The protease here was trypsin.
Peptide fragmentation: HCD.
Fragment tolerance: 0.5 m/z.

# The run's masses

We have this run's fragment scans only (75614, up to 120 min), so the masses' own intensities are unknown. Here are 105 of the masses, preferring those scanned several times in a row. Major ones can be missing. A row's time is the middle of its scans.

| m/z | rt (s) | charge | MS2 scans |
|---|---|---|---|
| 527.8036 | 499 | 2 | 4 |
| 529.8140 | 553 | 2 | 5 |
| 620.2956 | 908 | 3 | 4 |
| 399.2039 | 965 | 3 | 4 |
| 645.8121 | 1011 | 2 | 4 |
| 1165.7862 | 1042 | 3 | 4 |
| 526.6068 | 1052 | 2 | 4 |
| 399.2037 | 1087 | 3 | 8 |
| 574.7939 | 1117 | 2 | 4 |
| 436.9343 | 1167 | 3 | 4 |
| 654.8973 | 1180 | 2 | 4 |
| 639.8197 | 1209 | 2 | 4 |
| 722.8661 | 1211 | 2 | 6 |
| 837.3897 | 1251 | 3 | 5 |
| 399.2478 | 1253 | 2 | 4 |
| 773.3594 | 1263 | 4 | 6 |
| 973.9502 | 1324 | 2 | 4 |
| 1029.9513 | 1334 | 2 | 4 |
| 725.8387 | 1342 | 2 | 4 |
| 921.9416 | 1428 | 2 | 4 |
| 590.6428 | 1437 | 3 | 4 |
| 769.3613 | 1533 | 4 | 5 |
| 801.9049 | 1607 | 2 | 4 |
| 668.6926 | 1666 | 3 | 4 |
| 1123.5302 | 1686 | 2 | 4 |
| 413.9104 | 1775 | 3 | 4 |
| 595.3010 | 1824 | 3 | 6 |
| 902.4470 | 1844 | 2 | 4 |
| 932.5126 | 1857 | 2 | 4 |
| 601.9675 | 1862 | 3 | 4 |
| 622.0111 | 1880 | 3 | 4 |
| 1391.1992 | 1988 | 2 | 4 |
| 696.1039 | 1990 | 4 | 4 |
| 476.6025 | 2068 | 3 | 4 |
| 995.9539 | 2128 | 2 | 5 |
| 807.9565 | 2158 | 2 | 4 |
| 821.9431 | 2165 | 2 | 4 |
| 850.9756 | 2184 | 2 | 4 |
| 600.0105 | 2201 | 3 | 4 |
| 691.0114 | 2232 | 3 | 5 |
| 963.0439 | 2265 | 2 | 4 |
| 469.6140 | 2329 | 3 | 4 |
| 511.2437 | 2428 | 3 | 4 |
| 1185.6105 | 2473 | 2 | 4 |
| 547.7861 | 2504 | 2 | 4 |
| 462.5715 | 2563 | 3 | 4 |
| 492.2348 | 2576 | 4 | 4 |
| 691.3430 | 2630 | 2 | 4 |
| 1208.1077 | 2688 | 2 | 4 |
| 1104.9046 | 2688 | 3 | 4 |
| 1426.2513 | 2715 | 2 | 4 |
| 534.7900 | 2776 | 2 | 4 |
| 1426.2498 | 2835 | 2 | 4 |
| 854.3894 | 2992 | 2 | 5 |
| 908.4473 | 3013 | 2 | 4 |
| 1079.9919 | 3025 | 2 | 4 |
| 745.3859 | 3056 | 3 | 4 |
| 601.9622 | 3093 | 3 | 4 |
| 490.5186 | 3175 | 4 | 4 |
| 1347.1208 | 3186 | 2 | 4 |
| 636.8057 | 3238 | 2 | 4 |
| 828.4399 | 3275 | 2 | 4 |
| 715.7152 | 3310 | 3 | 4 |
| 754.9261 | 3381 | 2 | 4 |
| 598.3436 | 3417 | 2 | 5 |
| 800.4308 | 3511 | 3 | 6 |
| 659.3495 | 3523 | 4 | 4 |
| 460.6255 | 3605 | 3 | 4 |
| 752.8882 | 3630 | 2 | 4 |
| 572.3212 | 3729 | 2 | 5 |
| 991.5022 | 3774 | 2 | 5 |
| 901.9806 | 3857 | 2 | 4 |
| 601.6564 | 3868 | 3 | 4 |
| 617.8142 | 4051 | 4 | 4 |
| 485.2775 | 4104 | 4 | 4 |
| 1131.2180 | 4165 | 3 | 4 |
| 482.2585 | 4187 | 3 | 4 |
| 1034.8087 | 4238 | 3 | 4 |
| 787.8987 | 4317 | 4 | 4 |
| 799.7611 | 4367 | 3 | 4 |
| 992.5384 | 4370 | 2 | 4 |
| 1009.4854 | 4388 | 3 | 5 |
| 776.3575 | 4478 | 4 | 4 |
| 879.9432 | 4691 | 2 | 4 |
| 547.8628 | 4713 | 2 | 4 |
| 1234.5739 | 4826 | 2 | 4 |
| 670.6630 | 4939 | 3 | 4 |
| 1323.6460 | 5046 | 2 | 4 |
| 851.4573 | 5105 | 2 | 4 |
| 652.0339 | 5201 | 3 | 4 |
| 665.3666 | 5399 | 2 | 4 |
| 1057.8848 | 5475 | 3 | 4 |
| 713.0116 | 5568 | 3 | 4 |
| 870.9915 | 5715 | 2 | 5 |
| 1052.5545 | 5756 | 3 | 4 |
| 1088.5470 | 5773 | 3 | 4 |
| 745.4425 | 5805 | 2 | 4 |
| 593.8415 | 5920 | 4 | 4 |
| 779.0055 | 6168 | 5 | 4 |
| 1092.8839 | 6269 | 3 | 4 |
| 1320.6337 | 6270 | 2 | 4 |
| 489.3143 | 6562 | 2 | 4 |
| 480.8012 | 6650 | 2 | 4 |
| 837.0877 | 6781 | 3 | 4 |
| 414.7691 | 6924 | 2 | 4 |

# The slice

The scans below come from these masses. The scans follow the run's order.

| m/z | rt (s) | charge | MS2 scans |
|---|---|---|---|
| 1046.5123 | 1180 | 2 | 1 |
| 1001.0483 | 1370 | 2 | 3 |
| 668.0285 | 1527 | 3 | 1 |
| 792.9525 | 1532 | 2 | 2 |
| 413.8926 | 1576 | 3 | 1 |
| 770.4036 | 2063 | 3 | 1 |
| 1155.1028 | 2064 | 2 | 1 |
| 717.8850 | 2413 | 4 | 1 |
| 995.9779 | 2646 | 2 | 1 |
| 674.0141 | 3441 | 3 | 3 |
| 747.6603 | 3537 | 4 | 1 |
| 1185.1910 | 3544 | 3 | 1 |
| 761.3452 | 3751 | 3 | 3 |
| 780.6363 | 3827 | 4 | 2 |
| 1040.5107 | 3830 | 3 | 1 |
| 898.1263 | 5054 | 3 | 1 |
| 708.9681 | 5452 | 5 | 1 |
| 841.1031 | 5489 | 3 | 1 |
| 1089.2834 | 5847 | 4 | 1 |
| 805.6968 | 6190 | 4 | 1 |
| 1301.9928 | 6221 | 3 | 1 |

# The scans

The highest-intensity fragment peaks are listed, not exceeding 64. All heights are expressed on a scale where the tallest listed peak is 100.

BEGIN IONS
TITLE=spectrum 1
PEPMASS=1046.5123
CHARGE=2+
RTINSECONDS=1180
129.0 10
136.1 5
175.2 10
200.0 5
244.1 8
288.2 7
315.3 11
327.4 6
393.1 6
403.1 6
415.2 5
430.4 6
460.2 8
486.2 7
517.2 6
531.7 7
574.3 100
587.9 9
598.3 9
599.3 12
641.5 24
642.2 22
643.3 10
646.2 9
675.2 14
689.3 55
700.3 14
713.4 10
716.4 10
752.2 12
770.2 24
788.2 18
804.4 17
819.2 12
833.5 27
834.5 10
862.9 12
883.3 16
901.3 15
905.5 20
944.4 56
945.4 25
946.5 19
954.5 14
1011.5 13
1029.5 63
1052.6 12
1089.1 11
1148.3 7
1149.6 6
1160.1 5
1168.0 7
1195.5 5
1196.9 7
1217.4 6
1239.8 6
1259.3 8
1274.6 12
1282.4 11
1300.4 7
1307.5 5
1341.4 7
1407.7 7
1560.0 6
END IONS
Shortlist: not identified

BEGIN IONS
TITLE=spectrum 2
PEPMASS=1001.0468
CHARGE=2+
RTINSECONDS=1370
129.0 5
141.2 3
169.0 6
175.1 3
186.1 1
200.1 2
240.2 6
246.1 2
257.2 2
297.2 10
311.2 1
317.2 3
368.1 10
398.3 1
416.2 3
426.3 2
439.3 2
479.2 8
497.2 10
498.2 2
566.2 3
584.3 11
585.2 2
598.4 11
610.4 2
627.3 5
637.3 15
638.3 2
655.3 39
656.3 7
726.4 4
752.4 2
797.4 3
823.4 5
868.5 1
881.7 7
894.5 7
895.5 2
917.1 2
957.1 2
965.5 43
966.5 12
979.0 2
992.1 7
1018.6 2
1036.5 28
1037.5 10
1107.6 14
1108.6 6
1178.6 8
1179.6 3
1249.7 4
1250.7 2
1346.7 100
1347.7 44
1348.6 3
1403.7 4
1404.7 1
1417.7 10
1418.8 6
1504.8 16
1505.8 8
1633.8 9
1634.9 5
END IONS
Shortlist:
1. APAKESAPAAAAPAAQPALAAR, 0.99
Peak assignments: 175.1: y1, 246.1: y2, 317.2: y3, 598.4: y6, 726.4: y7, 797.4: y8, 868.5: y9, 965.5: y10, 1107.6: y12, 1178.6: y13, 1249.7: y14, 1346.7: y15, 1417.7: y16, 1504.8: y17, 1633.8: y18, 881.7: y19 2+, 169.0: b2, 240.2: b3, 368.1: b4, 497.2: b5, 584.3: b6, 655.3: b7, 823.4: b9, 894.5: b10, 1403.7: b16, 479.2: b5-H2O, 566.2: b6-H2O, 637.3: b7-H2O, 141.2: a2, 627.3: a7, 1036.5: y11 or b12, 992.1: precursor-H2O 2+, 498.2: b5 isotope, 585.2: b6 isotope, 656.3: b7 isotope, 895.5: b10 isotope, 966.5: y10 isotope, 1108.6: y12 isotope, 1179.6: y13 isotope, 1250.7: y14 isotope, 1347.7: y15 isotope, 1404.7: b16 isotope, 1418.8: y16 isotope, 1505.8: y17 isotope, 1634.9: y18 isotope

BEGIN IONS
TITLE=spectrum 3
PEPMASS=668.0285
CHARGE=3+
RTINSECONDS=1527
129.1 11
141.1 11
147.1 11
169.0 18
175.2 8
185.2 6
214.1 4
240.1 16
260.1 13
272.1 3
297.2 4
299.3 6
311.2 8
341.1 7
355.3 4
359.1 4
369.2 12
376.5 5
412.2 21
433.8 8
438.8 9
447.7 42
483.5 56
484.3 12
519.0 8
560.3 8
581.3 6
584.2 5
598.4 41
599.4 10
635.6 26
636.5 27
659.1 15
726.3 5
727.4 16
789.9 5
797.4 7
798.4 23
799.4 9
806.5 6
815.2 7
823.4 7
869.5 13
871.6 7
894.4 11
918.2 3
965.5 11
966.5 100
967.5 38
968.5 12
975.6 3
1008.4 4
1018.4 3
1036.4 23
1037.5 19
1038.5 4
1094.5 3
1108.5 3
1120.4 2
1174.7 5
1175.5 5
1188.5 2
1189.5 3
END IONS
Against scan 2, the neutral mass is about 0.98 Da heavier. Shared peaks include scan 2's b2, b3, b6, b9, b10, y1 and y6.
Shortlist:
1. APAKESAPAAAAPAAQ[Deamidated]PALAAR, 0.98
Peak assignments: 175.2: y1, 598.4: y6, 727.4: y7, 798.4: y8, 869.5: y9, 966.5: y10, 1108.5: y12, 169.0: b2, 240.1: b3, 584.2: b6, 823.4: b9, 894.4: b10, 447.7: b10 2+, 965.5: b11, 483.5: b11 2+, 1036.4: b12, 1018.4: b12-H2O, 141.1: a2, 412.2: y4-H2O or b9 2+, 519.0: b12 2+ or y11 2+, 599.4: y6 isotope, 799.4: y8 isotope, 967.5: y10 isotope

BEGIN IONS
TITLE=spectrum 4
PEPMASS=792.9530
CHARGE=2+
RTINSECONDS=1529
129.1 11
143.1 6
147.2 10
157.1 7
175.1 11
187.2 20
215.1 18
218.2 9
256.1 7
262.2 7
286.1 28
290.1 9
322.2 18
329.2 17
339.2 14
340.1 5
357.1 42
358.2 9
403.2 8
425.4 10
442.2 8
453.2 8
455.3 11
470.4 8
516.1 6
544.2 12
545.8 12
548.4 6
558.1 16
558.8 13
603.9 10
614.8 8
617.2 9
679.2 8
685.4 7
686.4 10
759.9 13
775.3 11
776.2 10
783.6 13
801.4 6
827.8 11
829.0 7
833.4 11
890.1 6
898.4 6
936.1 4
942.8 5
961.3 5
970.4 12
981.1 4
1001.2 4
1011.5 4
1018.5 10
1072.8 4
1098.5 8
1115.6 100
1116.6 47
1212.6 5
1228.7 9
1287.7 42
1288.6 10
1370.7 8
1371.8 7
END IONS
Shortlist:
1. TIAALPGKESTLGQAK, 0.99
Peak assignments: 147.2: y1, 218.2: y2, 403.2: y4, 516.1: y5, 617.2: y6, 833.4: y8, 1018.5: y10, 1115.6: y11, 558.8: y11 2+, 1228.7: y12, 614.8: y12 2+, 1370.7: y14, 215.1: b2, 286.1: b3, 357.1: b4, 470.4: b5, 129.1: y1-H2O, 1098.5: y11-NH3, 339.2: b4-H2O, 453.2: b5-NH3, 187.2: a2, 442.2: a5, 329.2: a4 or y3-NH3, 358.2: b4 isotope, 1116.6: y11 isotope, 1371.8: y14 isotope

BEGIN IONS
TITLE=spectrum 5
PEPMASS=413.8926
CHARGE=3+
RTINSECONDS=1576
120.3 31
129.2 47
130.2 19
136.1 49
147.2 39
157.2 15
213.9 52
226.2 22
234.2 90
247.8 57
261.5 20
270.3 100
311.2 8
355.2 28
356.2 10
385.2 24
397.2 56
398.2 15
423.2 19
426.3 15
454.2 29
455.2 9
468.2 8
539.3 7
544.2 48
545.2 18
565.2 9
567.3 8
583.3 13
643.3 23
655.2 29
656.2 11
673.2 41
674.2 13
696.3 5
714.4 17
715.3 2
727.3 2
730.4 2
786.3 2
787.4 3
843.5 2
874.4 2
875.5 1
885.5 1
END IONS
Shortlist:
1. PKEVIEFYSK, 0.99
Peak assignments: 147.2: y1, 234.2: y2, 397.2: y3, 544.2: y4, 673.2: y5, 786.3: y6, 885.5: y7, 226.2: b2, 355.2: b3, 454.2: b4, 567.3: b5, 696.3: b6, 843.5: b7, 129.2: y1-H2O, 426.3: a4, 120.3: immonium F, 136.1: immonium Y, 398.2: y3 isotope, 455.2: b4 isotope, 545.2: y4 isotope, 674.2: y5 isotope

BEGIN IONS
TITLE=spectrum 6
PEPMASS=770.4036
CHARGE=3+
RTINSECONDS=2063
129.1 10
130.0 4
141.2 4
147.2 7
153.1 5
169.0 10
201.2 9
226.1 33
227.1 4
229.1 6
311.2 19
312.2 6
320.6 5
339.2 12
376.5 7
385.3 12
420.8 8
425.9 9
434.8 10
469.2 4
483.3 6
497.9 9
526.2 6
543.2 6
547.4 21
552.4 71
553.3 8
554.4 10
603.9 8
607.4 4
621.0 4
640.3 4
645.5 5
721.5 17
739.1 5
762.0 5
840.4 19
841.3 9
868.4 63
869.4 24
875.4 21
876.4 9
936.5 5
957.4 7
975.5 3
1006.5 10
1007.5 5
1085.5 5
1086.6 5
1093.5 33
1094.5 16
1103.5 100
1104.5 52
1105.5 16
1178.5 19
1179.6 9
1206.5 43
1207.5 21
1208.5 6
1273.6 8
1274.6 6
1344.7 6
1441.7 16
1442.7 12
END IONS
Shortlist:
1. ENSRGPQVPAGLPMTEEQLKK, 0.99
Peak assignments: 147.2: y1, 645.5: y5, 875.4: y7, 1006.5: y8, 1103.5: y9, 552.4: y9 2+, 1273.6: y11, 1344.7: y12, 1441.7: y13, 721.5: y13 2+, 385.3: b7 2+, 868.4: b8, 434.8: b8 2+, 483.3: b9 2+, 1093.5: b11, 547.4: b11 2+, 1206.5: b12, 603.9: b12 2+, 129.1: y1-H2O, 1085.5: y9-H2O, 1086.6: y9-NH3, 762.0: y14-H2O 2+, 226.1: b2-H2O, 469.2: b4-H2O, 526.2: b5-H2O, 840.4: a8, 869.4: b8 isotope, 876.4: y7 isotope, 1007.5: y8 isotope, 1094.5: b11 isotope, 1104.5: y9 isotope, 1207.5: b12 isotope, 1274.6: y11 isotope, 1442.7: y13 isotope

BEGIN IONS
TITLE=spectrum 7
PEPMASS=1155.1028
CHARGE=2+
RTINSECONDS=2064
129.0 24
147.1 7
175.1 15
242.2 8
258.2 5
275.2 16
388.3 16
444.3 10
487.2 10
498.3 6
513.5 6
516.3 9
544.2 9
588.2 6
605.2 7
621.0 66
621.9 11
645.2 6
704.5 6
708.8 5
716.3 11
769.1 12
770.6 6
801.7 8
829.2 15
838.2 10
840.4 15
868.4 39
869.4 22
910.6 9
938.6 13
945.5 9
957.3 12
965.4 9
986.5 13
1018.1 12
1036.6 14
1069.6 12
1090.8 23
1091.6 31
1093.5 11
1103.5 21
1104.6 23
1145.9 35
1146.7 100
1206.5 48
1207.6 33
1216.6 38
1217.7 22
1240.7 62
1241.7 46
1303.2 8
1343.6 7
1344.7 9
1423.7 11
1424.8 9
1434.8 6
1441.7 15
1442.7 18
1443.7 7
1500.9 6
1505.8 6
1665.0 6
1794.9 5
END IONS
The same neutral mass as scan 6, in a different charge state and at about the same time. Shared peaks include that scan's b8, b11, b12, y1, y5, y9, y12 and y13.
Shortlist:
1. ENSRGPQVPAGLPMTEEQLKK, 0.99
Peak assignments: 147.1: y1, 275.2: y2, 388.3: y3, 516.3: y4, 645.2: y5, 1103.5: y9, 1216.6: y10, 1344.7: y12, 1441.7: y13, 1090.8: y20 2+, 487.2: b4, 544.2: b5, 868.4: b8, 965.4: b9, 1036.6: b10, 1093.5: b11, 1206.5: b12, 1434.8: b14, 1018.1: b19 2+, 129.0: y1-H2O, 258.2: y2-NH3, 498.3: y4-H2O, 1423.7: y13-H2O, 708.8: b14-H2O 2+, 840.4: a8, 1145.9: precursor-H2O 2+, 869.4: b8 isotope, 1207.6: b12 isotope, 1217.7: y10 isotope, 1424.8: y13-H2O isotope

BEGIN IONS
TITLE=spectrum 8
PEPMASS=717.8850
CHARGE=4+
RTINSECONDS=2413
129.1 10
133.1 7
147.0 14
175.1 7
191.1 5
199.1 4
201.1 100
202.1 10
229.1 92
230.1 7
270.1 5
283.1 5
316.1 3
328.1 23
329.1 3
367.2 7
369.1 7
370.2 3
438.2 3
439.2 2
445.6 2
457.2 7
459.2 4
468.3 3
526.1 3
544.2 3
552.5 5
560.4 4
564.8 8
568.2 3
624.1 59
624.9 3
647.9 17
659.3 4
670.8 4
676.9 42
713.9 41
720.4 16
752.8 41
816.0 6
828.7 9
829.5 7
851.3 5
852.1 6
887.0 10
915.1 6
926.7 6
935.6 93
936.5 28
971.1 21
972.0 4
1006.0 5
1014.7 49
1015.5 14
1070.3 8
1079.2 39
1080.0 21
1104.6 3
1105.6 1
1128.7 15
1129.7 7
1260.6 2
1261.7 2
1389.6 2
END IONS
Shortlist:
1. [Carbamyl]-RGAESILAASAPPQHQERPGAVAIGSVR, 0.40
Peak assignments: 175.1: y1, 851.3: y16 2+, 935.6: y18 2+, 624.1: y18 3+, 1014.7: y20 2+, 676.9: y20 3+, 129.1: b2 2+, 328.1: b3, 457.2: b4, 544.2: b5, 526.1: b5-H2O, 229.1: a2 or b4 2+

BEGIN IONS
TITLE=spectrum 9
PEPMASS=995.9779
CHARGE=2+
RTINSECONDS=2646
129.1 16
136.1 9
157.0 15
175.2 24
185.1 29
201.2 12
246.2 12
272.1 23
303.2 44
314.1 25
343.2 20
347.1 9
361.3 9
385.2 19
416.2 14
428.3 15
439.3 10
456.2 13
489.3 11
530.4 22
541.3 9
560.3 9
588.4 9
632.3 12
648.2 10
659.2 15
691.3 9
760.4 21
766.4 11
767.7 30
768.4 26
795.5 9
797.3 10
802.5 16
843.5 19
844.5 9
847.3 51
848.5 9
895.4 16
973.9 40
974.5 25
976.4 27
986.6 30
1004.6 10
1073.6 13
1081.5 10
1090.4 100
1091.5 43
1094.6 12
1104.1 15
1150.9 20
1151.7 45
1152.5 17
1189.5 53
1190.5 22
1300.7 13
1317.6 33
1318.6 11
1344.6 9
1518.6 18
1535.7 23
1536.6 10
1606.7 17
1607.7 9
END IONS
Shortlist:
1. IAEAAW[Dioxidation]QVNESTENIGAR, 0.90
Peak assignments: 175.2: y1, 246.2: y2, 303.2: y3, 416.2: y4, 530.4: y5, 760.4: y7, 847.3: y8, 976.4: y9, 1090.4: y10, 1189.5: y11, 1317.6: y12, 1535.7: y13, 768.4: y13 2+, 1606.7: y14, 185.1: b2, 314.1: b3, 385.2: b4, 456.2: b5, 1518.6: y13-NH3, 428.3: a5, 157.0: y1-H2O or a2, 659.2: y6 or y12 2+, 986.6: precursor-H2O 2+, 848.5: y8 isotope, 1091.5: y10 isotope, 1190.5: y11 isotope, 1318.6: y12 isotope, 1536.6: y13 isotope, 1607.7: y14 isotope

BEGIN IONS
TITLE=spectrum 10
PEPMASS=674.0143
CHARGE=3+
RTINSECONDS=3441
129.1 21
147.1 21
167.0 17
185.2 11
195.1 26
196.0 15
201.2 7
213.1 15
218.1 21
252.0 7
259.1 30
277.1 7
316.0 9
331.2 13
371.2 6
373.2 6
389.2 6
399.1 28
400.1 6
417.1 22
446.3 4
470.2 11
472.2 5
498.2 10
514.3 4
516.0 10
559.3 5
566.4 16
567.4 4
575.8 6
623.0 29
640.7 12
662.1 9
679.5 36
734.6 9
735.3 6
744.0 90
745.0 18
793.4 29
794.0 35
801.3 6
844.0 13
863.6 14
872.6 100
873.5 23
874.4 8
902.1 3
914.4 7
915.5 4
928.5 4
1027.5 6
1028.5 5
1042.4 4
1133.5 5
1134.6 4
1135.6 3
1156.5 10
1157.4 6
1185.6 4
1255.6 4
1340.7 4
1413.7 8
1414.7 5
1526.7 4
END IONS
Shortlist:
1. EM[Oxidation]GTVELLTREGEIDIAK, 0.99
Peak assignments: 147.1: y1, 218.1: y2, 331.2: y3, 446.3: y4, 559.3: y5, 373.2: y7 2+, 516.0: y9 2+, 566.4: y10 2+, 623.0: y11 2+, 679.5: y12 2+, 744.0: y13 2+, 793.4: y14 2+, 844.0: y15 2+, 872.6: y16 2+, 277.1: b2, 902.1: b16 2+, 129.1: y1-H2O, 201.2: y2-NH3, 1340.7: y12-NH3, 863.6: y16-H2O 2+, 259.1: b2-H2O, 316.0: b3-H2O, 417.1: b4-H2O, 928.5: b17-H2O 2+

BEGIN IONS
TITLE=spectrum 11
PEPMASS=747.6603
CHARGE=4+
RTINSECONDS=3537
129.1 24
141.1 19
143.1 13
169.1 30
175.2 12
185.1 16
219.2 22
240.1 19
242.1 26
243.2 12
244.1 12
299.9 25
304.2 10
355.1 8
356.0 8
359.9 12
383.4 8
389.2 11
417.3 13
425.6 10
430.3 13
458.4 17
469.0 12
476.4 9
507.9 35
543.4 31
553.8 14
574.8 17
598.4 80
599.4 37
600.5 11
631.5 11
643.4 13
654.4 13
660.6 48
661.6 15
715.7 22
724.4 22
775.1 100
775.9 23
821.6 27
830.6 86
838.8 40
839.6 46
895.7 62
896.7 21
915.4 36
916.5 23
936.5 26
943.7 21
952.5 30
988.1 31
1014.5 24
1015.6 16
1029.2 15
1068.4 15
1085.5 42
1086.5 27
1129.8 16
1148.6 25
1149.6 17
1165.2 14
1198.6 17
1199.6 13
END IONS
Shortlist:
1. FVGINQAGQVALLQTQGNPDGHVILRGGK, 0.99
Peak assignments: 643.4: y6, 936.5: y9, 1148.6: y11, 574.8: y11 2+, 660.6: y13 2+, 775.1: y15 2+, 838.8: y16 2+, 895.7: y17 2+, 952.5: y18 2+, 1129.8: y22 2+, 1165.2: y23 2+, 304.2: b3, 915.4: b9, 1014.5: b10, 507.9: b10 2+, 1085.5: b11, 543.4: b11 2+, 1198.6: b12, 219.2: a2, 389.2: a4, 417.3: y4 or b4, 724.4: y14 2+ or y7-H2O, 916.5: b9 isotope, 1015.6: b10 isotope, 1086.5: b11 isotope, 1149.6: y11 isotope, 1199.6: b12 isotope

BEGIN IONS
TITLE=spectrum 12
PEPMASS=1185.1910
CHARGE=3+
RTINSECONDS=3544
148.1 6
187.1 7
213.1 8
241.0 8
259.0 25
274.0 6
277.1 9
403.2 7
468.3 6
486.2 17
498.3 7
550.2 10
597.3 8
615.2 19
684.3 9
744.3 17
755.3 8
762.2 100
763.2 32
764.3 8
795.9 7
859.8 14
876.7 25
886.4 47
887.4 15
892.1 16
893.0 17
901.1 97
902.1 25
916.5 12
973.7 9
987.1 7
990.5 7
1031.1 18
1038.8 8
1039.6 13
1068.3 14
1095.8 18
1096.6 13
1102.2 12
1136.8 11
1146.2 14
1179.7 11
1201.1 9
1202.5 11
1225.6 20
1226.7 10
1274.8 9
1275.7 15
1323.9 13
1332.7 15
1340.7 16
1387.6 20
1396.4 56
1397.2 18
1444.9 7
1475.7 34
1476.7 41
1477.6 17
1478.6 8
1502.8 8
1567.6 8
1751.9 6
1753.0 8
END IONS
Shortlist:
1. LIRDGEAM[Oxidation]PVENHLQLNDETEENQPDSGEEE, 0.98
Peak assignments: 148.1: y1, 277.1: y2, 550.2: y5, 762.2: y7, 498.3: b4, 684.3: b6, 755.3: b7, 1275.7: b22 2+, 1332.7: b23 2+, 1396.4: b24 2+, 1502.8: b26 2+, 259.0: y2-H2O, 744.3: y7-H2O, 1475.7: y13-NH3, 1387.6: b24-H2O 2+, 1202.5: b21-NH3 2+ or b21-H2O 2+, 763.2: y7 isotope

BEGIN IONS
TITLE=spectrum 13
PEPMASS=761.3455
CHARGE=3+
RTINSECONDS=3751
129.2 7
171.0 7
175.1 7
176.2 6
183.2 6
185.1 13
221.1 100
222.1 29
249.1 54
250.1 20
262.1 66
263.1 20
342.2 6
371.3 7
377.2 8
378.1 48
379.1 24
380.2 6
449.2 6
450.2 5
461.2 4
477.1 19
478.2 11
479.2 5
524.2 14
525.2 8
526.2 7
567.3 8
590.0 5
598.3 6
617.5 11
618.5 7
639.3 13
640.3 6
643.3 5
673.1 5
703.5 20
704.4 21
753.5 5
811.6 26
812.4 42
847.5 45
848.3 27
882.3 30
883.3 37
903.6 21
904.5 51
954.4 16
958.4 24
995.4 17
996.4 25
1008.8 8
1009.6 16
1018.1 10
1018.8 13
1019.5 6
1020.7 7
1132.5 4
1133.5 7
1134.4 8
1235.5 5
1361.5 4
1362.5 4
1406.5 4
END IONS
Shortlist:
1. TFEVLATN[Deamidated]GDTHLGGEDFDSR, 0.90
Peak assignments: 175.1: y1, 262.1: y2, 377.2: y3, 524.2: y4, 639.3: y5, 882.3: y8, 995.4: y9, 617.5: y11 2+, 703.5: y13 2+, 811.6: y15 2+, 903.6: y17 2+, 249.1: b2, 378.1: b3, 477.1: b4, 643.3: b6-H2O, 1133.5: b11-NH3, 221.1: a2, 449.2: a4, 640.3: y5 isotope

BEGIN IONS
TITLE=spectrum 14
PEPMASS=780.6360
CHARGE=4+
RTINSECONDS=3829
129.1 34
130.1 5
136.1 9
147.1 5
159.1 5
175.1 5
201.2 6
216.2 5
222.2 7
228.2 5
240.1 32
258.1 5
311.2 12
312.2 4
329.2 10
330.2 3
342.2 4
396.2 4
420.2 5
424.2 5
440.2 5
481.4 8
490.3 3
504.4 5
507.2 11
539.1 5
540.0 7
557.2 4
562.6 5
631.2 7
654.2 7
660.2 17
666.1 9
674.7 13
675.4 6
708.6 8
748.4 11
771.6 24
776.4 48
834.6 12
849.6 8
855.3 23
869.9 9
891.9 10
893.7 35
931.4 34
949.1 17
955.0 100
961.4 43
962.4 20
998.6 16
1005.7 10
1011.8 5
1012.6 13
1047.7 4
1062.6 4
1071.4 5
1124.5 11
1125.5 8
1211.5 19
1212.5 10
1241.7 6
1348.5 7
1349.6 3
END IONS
Shortlist:
1. EKALDALRQVGLENYAHSYPDELSGGMR, 0.90
Peak assignments: 175.1: y1, 420.2: y4, 507.2: y5, 961.4: y9, 481.4: y9 2+, 1124.5: y10, 1211.5: y11, 1348.5: y12, 674.7: y12 2+, 855.3: y23 3+, 893.7: y24 3+, 931.4: y25 3+, 258.1: b2, 329.2: b3, 557.2: b5, 240.1: b2-H2O, 311.2: b3-H2O, 424.2: b4-H2O, 539.1: b5-H2O, 1241.7: b22-H2O 2+, 666.1: y18 3+ or b18 3+, 955.0: b17 2+ or y26 3+, 998.6: b18 2+ or y18 2+, 776.4: precursor-H2O 4+, 136.1: immonium Y, 962.4: y9 isotope, 1125.5: y10 isotope, 1212.5: y11 isotope, 1349.6: y12 isotope

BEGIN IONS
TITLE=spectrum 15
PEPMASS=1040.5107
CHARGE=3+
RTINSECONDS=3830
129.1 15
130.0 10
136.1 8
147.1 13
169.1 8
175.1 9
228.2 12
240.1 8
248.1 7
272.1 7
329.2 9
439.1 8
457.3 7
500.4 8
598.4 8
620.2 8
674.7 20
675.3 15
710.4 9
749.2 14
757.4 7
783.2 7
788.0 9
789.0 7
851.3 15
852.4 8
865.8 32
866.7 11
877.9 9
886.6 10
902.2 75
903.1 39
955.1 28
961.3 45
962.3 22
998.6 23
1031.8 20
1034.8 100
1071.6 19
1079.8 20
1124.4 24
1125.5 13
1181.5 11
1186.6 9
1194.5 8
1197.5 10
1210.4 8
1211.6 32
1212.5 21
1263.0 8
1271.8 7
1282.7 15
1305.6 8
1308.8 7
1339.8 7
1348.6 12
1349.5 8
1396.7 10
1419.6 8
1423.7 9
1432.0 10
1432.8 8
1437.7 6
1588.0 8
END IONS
Same neutral mass as scan 14, in a different charge state and at about the same time. Recurring here: that scan's b3, y1, y9, y10, y11, y12 and y12 2+.
Shortlist:
1. EKALDALRQVGLENYAHSYPDELSGGMR, 0.99
Peak assignments: 175.1: y1, 620.2: y6, 749.2: y7, 961.3: y9, 1124.4: y10, 1211.6: y11, 1348.6: y12, 674.7: y12 2+, 1419.6: y13, 710.4: y13 2+, 1339.8: y24 2+, 1432.0: y26 2+, 329.2: b3, 1181.5: b11, 1423.7: b13, 851.3: b15 2+, 886.6: b16 2+, 955.1: b17 2+, 1079.8: b19 2+, 1186.6: b21 2+, 1194.5: y11-NH3, 240.1: b2-H2O, 865.8: b23-H2O 3+, 877.9: b16-NH3 2+ or b16-H2O 2+, 998.6: b18 2+ or y18 2+, 1034.8: precursor-H2O 3+, 136.1: immonium Y, 962.3: y9 isotope, 1125.5: y10 isotope, 1212.5: y11 isotope, 1349.5: y12 isotope

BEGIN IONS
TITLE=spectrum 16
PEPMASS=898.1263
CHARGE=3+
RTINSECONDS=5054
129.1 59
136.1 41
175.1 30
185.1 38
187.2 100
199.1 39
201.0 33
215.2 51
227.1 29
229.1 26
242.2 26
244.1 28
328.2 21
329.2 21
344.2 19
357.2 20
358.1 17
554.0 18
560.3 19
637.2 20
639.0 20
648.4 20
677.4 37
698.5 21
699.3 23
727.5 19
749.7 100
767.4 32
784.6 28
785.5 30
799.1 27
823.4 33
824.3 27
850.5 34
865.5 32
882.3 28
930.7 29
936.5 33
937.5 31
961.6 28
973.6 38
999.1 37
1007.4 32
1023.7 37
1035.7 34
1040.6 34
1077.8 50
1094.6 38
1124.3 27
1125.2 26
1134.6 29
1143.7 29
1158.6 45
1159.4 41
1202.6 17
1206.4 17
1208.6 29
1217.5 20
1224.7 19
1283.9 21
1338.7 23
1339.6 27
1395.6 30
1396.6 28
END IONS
Shortlist:
1. TIDDPRFSIIHGPFSALGEYVAER at M+2, 0.90
Peak assignments: 175.1: y1, 637.2: y5, 823.4: y7, 936.5: y8, 1007.4: y9, 1094.6: y10, 1338.7: y12, 1395.6: y13, 749.7: y20 3+, 215.2: b2, 648.4: b11 2+, 799.1: b14 2+, 357.2: y3-H2O, 187.2: a2, 698.5: y13 2+ or b6, 1158.6: b10 or b21 2+, 136.1: immonium Y, 1396.6: y13 isotope

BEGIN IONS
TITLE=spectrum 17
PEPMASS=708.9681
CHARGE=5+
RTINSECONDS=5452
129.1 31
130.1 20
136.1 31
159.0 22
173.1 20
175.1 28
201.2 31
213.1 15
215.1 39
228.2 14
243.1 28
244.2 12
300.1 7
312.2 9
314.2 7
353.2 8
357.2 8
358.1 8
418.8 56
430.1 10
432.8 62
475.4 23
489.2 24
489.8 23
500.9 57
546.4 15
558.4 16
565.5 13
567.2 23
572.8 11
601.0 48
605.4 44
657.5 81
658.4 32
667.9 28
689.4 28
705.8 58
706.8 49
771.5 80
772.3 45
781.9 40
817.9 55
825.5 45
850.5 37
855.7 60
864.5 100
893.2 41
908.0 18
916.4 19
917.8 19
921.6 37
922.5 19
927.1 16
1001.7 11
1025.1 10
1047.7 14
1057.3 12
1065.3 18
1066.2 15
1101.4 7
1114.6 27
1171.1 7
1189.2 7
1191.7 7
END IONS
Shortlist:
1. LEVNRDHLLDELDHNWEVLAEPIQTVMRR, 0.99
Peak assignments: 175.1: y1, 500.9: y8 2+, 565.5: y9 2+, 601.0: y10 2+, 657.5: y11 2+, 771.5: y13 2+, 921.6: y15 2+, 1047.7: y17 2+, 817.9: y20 3+, 893.2: y22 3+, 243.1: b2, 432.8: b7 2+, 489.2: b8 2+, 667.9: b11 2+, 781.9: b13 2+, 850.5: b14 2+, 605.4: b15 3+, 1114.6: b18 2+, 1171.1: b19 2+, 215.1: a2, 864.5: y14 2+ or b7, 159.0: immonium W

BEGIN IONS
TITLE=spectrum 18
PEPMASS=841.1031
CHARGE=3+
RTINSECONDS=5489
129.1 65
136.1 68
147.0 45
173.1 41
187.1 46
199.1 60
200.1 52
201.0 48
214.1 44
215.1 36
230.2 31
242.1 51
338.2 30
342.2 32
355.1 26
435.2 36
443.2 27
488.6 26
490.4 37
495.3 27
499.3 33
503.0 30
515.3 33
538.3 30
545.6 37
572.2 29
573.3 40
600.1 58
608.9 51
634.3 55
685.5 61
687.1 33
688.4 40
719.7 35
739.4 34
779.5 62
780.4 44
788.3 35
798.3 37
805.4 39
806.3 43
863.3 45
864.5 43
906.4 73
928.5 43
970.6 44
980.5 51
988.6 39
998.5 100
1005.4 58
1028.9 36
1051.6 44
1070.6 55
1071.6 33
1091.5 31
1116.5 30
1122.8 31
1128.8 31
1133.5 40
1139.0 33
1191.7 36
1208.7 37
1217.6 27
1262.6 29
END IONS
Shortlist:
1. QLIESNIAEFAATQVTK[Carbamyl]QDIMK, 0.90
Peak assignments: 147.0: y1, 634.3: y5, 805.4: y6, 906.4: y7, 1005.4: y8, 1133.5: y9, 242.1: b2, 355.1: b3, 798.3: b7, 998.5: b9, 608.9: b11 2+, 1122.8: b20 2+, 129.1: y1-H2O, 1217.6: y10-NH3, 338.2: b3-NH3, 980.5: b9-H2O, 214.1: a2

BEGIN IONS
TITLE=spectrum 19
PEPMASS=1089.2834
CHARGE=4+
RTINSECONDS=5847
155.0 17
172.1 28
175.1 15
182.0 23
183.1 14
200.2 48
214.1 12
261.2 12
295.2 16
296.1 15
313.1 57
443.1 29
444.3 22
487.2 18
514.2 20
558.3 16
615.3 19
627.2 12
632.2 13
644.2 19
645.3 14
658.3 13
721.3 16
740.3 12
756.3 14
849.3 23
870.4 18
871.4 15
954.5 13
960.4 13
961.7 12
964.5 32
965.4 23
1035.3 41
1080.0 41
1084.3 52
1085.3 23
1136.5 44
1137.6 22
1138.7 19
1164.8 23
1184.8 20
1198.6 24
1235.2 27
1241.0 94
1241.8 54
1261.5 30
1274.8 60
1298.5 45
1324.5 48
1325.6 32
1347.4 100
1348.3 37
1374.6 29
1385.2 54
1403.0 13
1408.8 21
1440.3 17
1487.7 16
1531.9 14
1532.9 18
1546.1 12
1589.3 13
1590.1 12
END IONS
Shortlist:
1. QAIFATPAFQVDGKFDNSRYNGILNQMGMTADQYAQALR at M+3, 0.75
2. QAIFATPAFQVDGKFDNSRYN[Deamidated]GILNQMGMTADQYAQALR at M+2, 0.10
Deamidation and a 13C precursor both add about 1 Da.
Peak assignments, assuming the first: 175.1: y1, 487.2: y4, 558.3: y5, 721.3: y6, 849.3: y7, 964.5: y8, 1035.3: y9, 1136.5: y10, 1324.5: y12, 1531.9: y27 2+, 1589.3: y28 2+, 1184.8: y31 3+, 200.2: b2, 313.1: b3, 632.2: b6, 1198.6: y21-H2O 2+, 182.0: b2-H2O, 295.2: b3-H2O, 443.1: b4-NH3, 514.2: b5-NH3, 615.3: b6-NH3, 172.1: a2, 1084.3: precursor-H2O 4+, 965.4: y8 isotope, 1137.6: y10 isotope, 1325.6: y12 isotope

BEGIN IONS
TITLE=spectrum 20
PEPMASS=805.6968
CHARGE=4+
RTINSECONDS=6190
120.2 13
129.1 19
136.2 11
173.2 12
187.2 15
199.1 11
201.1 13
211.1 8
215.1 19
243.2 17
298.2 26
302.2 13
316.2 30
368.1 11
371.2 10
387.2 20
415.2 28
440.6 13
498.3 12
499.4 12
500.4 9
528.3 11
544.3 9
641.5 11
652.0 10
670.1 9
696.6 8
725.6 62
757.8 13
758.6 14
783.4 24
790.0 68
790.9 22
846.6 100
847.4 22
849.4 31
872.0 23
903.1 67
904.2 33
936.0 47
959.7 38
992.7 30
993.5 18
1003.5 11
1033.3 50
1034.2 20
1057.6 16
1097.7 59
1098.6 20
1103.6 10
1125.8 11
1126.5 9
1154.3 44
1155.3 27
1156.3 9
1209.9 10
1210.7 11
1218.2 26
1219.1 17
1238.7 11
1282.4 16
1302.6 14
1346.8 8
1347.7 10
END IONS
Shortlist:
1. LSDVIEQQLEFLILEGTLRPGEKLPPER, 0.99
Peak assignments: 498.3: y4, 725.6: y13 2+, 790.0: y14 2+, 846.6: y15 2+, 903.1: y16 2+, 959.7: y17 2+, 1033.3: y18 2+, 1097.7: y19 2+, 1154.3: y20 2+, 1218.2: y21 2+, 1282.4: y22 2+, 1346.8: y23 2+, 936.0: y24 3+, 201.1: b2, 316.2: b3, 415.2: b4, 528.3: b5, 1302.6: b11, 298.2: b3-H2O, 173.2: a2, 387.2: a4, 120.2: immonium F

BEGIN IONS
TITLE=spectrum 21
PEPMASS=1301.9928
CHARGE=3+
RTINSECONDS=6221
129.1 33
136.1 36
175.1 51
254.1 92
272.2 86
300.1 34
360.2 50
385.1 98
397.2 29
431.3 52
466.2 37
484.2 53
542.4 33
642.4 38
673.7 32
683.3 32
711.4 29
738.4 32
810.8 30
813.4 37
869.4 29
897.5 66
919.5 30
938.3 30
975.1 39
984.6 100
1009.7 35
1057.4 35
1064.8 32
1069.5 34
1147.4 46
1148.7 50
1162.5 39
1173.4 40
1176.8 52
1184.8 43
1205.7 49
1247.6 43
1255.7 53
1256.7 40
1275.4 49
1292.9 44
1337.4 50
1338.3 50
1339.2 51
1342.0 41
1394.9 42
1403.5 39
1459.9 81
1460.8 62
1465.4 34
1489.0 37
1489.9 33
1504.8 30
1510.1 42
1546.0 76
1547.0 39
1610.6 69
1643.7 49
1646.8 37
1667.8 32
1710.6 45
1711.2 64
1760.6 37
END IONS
Shortlist:
1. ASLLVSNQN[Deamidated]GNMYTSSVYGSLASVLAQYSPQQLAGKR, 0.20
2. ASLLVSNQNGNMYTSSVYGSLASVLAQ[Deamidated]YSPQQLAGKR, 0.15
3. ASLLVSNQNGNMYTSSVYGSLASVLAQYSPQQLAGKR at M+1, 0.05
4. ASLLVSNQNGN[Deamidated]MYTSSVYGSLASVLAQYSPQQLAGKR, 0.05
Peak assignments, assuming the first: 175.1: y1, 360.2: y3, 431.3: y4, 897.5: y8, 984.6: y9, 1147.4: y10, 1459.9: y13, 1069.5: y20 2+, 1162.5: y22 2+, 1205.7: y23 2+, 1403.5: y26 2+, 1489.0: y28 2+, 1610.6: y30 2+, 1711.2: y32 2+, 1760.6: y33 2+, 272.2: b3, 385.1: b4, 484.2: b5, 813.4: b8, 1173.4: b23 2+, 136.1: immonium Y

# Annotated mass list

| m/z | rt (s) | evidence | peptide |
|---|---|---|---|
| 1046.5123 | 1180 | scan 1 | unlabelled |
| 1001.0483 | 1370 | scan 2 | APAKESAPAAAAPAAQPALAAR |
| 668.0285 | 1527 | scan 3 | APAKESAPAAAAPAAQ[Deamidated]PALAAR |
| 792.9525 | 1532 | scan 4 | TIAALPGKESTLGQAK |
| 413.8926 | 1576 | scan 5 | PKEVIEFYSK |
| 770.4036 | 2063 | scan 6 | ENSRGPQVPAGLPMTEEQLKK |
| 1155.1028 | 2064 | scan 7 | ENSRGPQVPAGLPMTEEQLKK |
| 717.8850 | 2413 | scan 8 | [Carbamyl]-RGAESILAASAPPQHQERPGAVAIGSVR (only a guess) |
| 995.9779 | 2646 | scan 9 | IAEAAW[Dioxidation]QVNESTENIGAR |
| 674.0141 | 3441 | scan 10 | EM[Oxidation]GTVELLTREGEIDIAK |
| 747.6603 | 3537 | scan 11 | FVGINQAGQVALLQTQGNPDGHVILRGGK |
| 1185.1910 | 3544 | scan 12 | LIRDGEAM[Oxidation]PVENHLQLNDETEENQPDSGEEE |
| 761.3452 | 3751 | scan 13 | TFEVLATN[Deamidated]GDTHLGGEDFDSR |
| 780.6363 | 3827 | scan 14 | EKALDALRQVGLENYAHSYPDELSGGMR |
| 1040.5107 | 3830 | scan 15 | EKALDALRQVGLENYAHSYPDELSGGMR |
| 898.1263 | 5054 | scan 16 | TIDDPRFSIIHGPFSALGEYVAER at M+2 |
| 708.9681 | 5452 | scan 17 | LEVNRDHLLDELDHNWEVLAEPIQTVMRR |
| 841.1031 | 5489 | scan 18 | QLIESNIAEFAATQVTK[Carbamyl]QDIMK |
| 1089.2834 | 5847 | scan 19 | QAIFATPAFQVDGKFDNSRYNGILNQMGMTADQYAQALR at M+3 (uncertain) |
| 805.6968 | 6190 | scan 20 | LSDVIEQQLEFLILEGTLRPGEKLPPER |
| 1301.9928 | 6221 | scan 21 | ASLLVSNQN[Deamidated]GNMYTSSVYGSLASVLAQYSPQQLAGKR (only a guess) |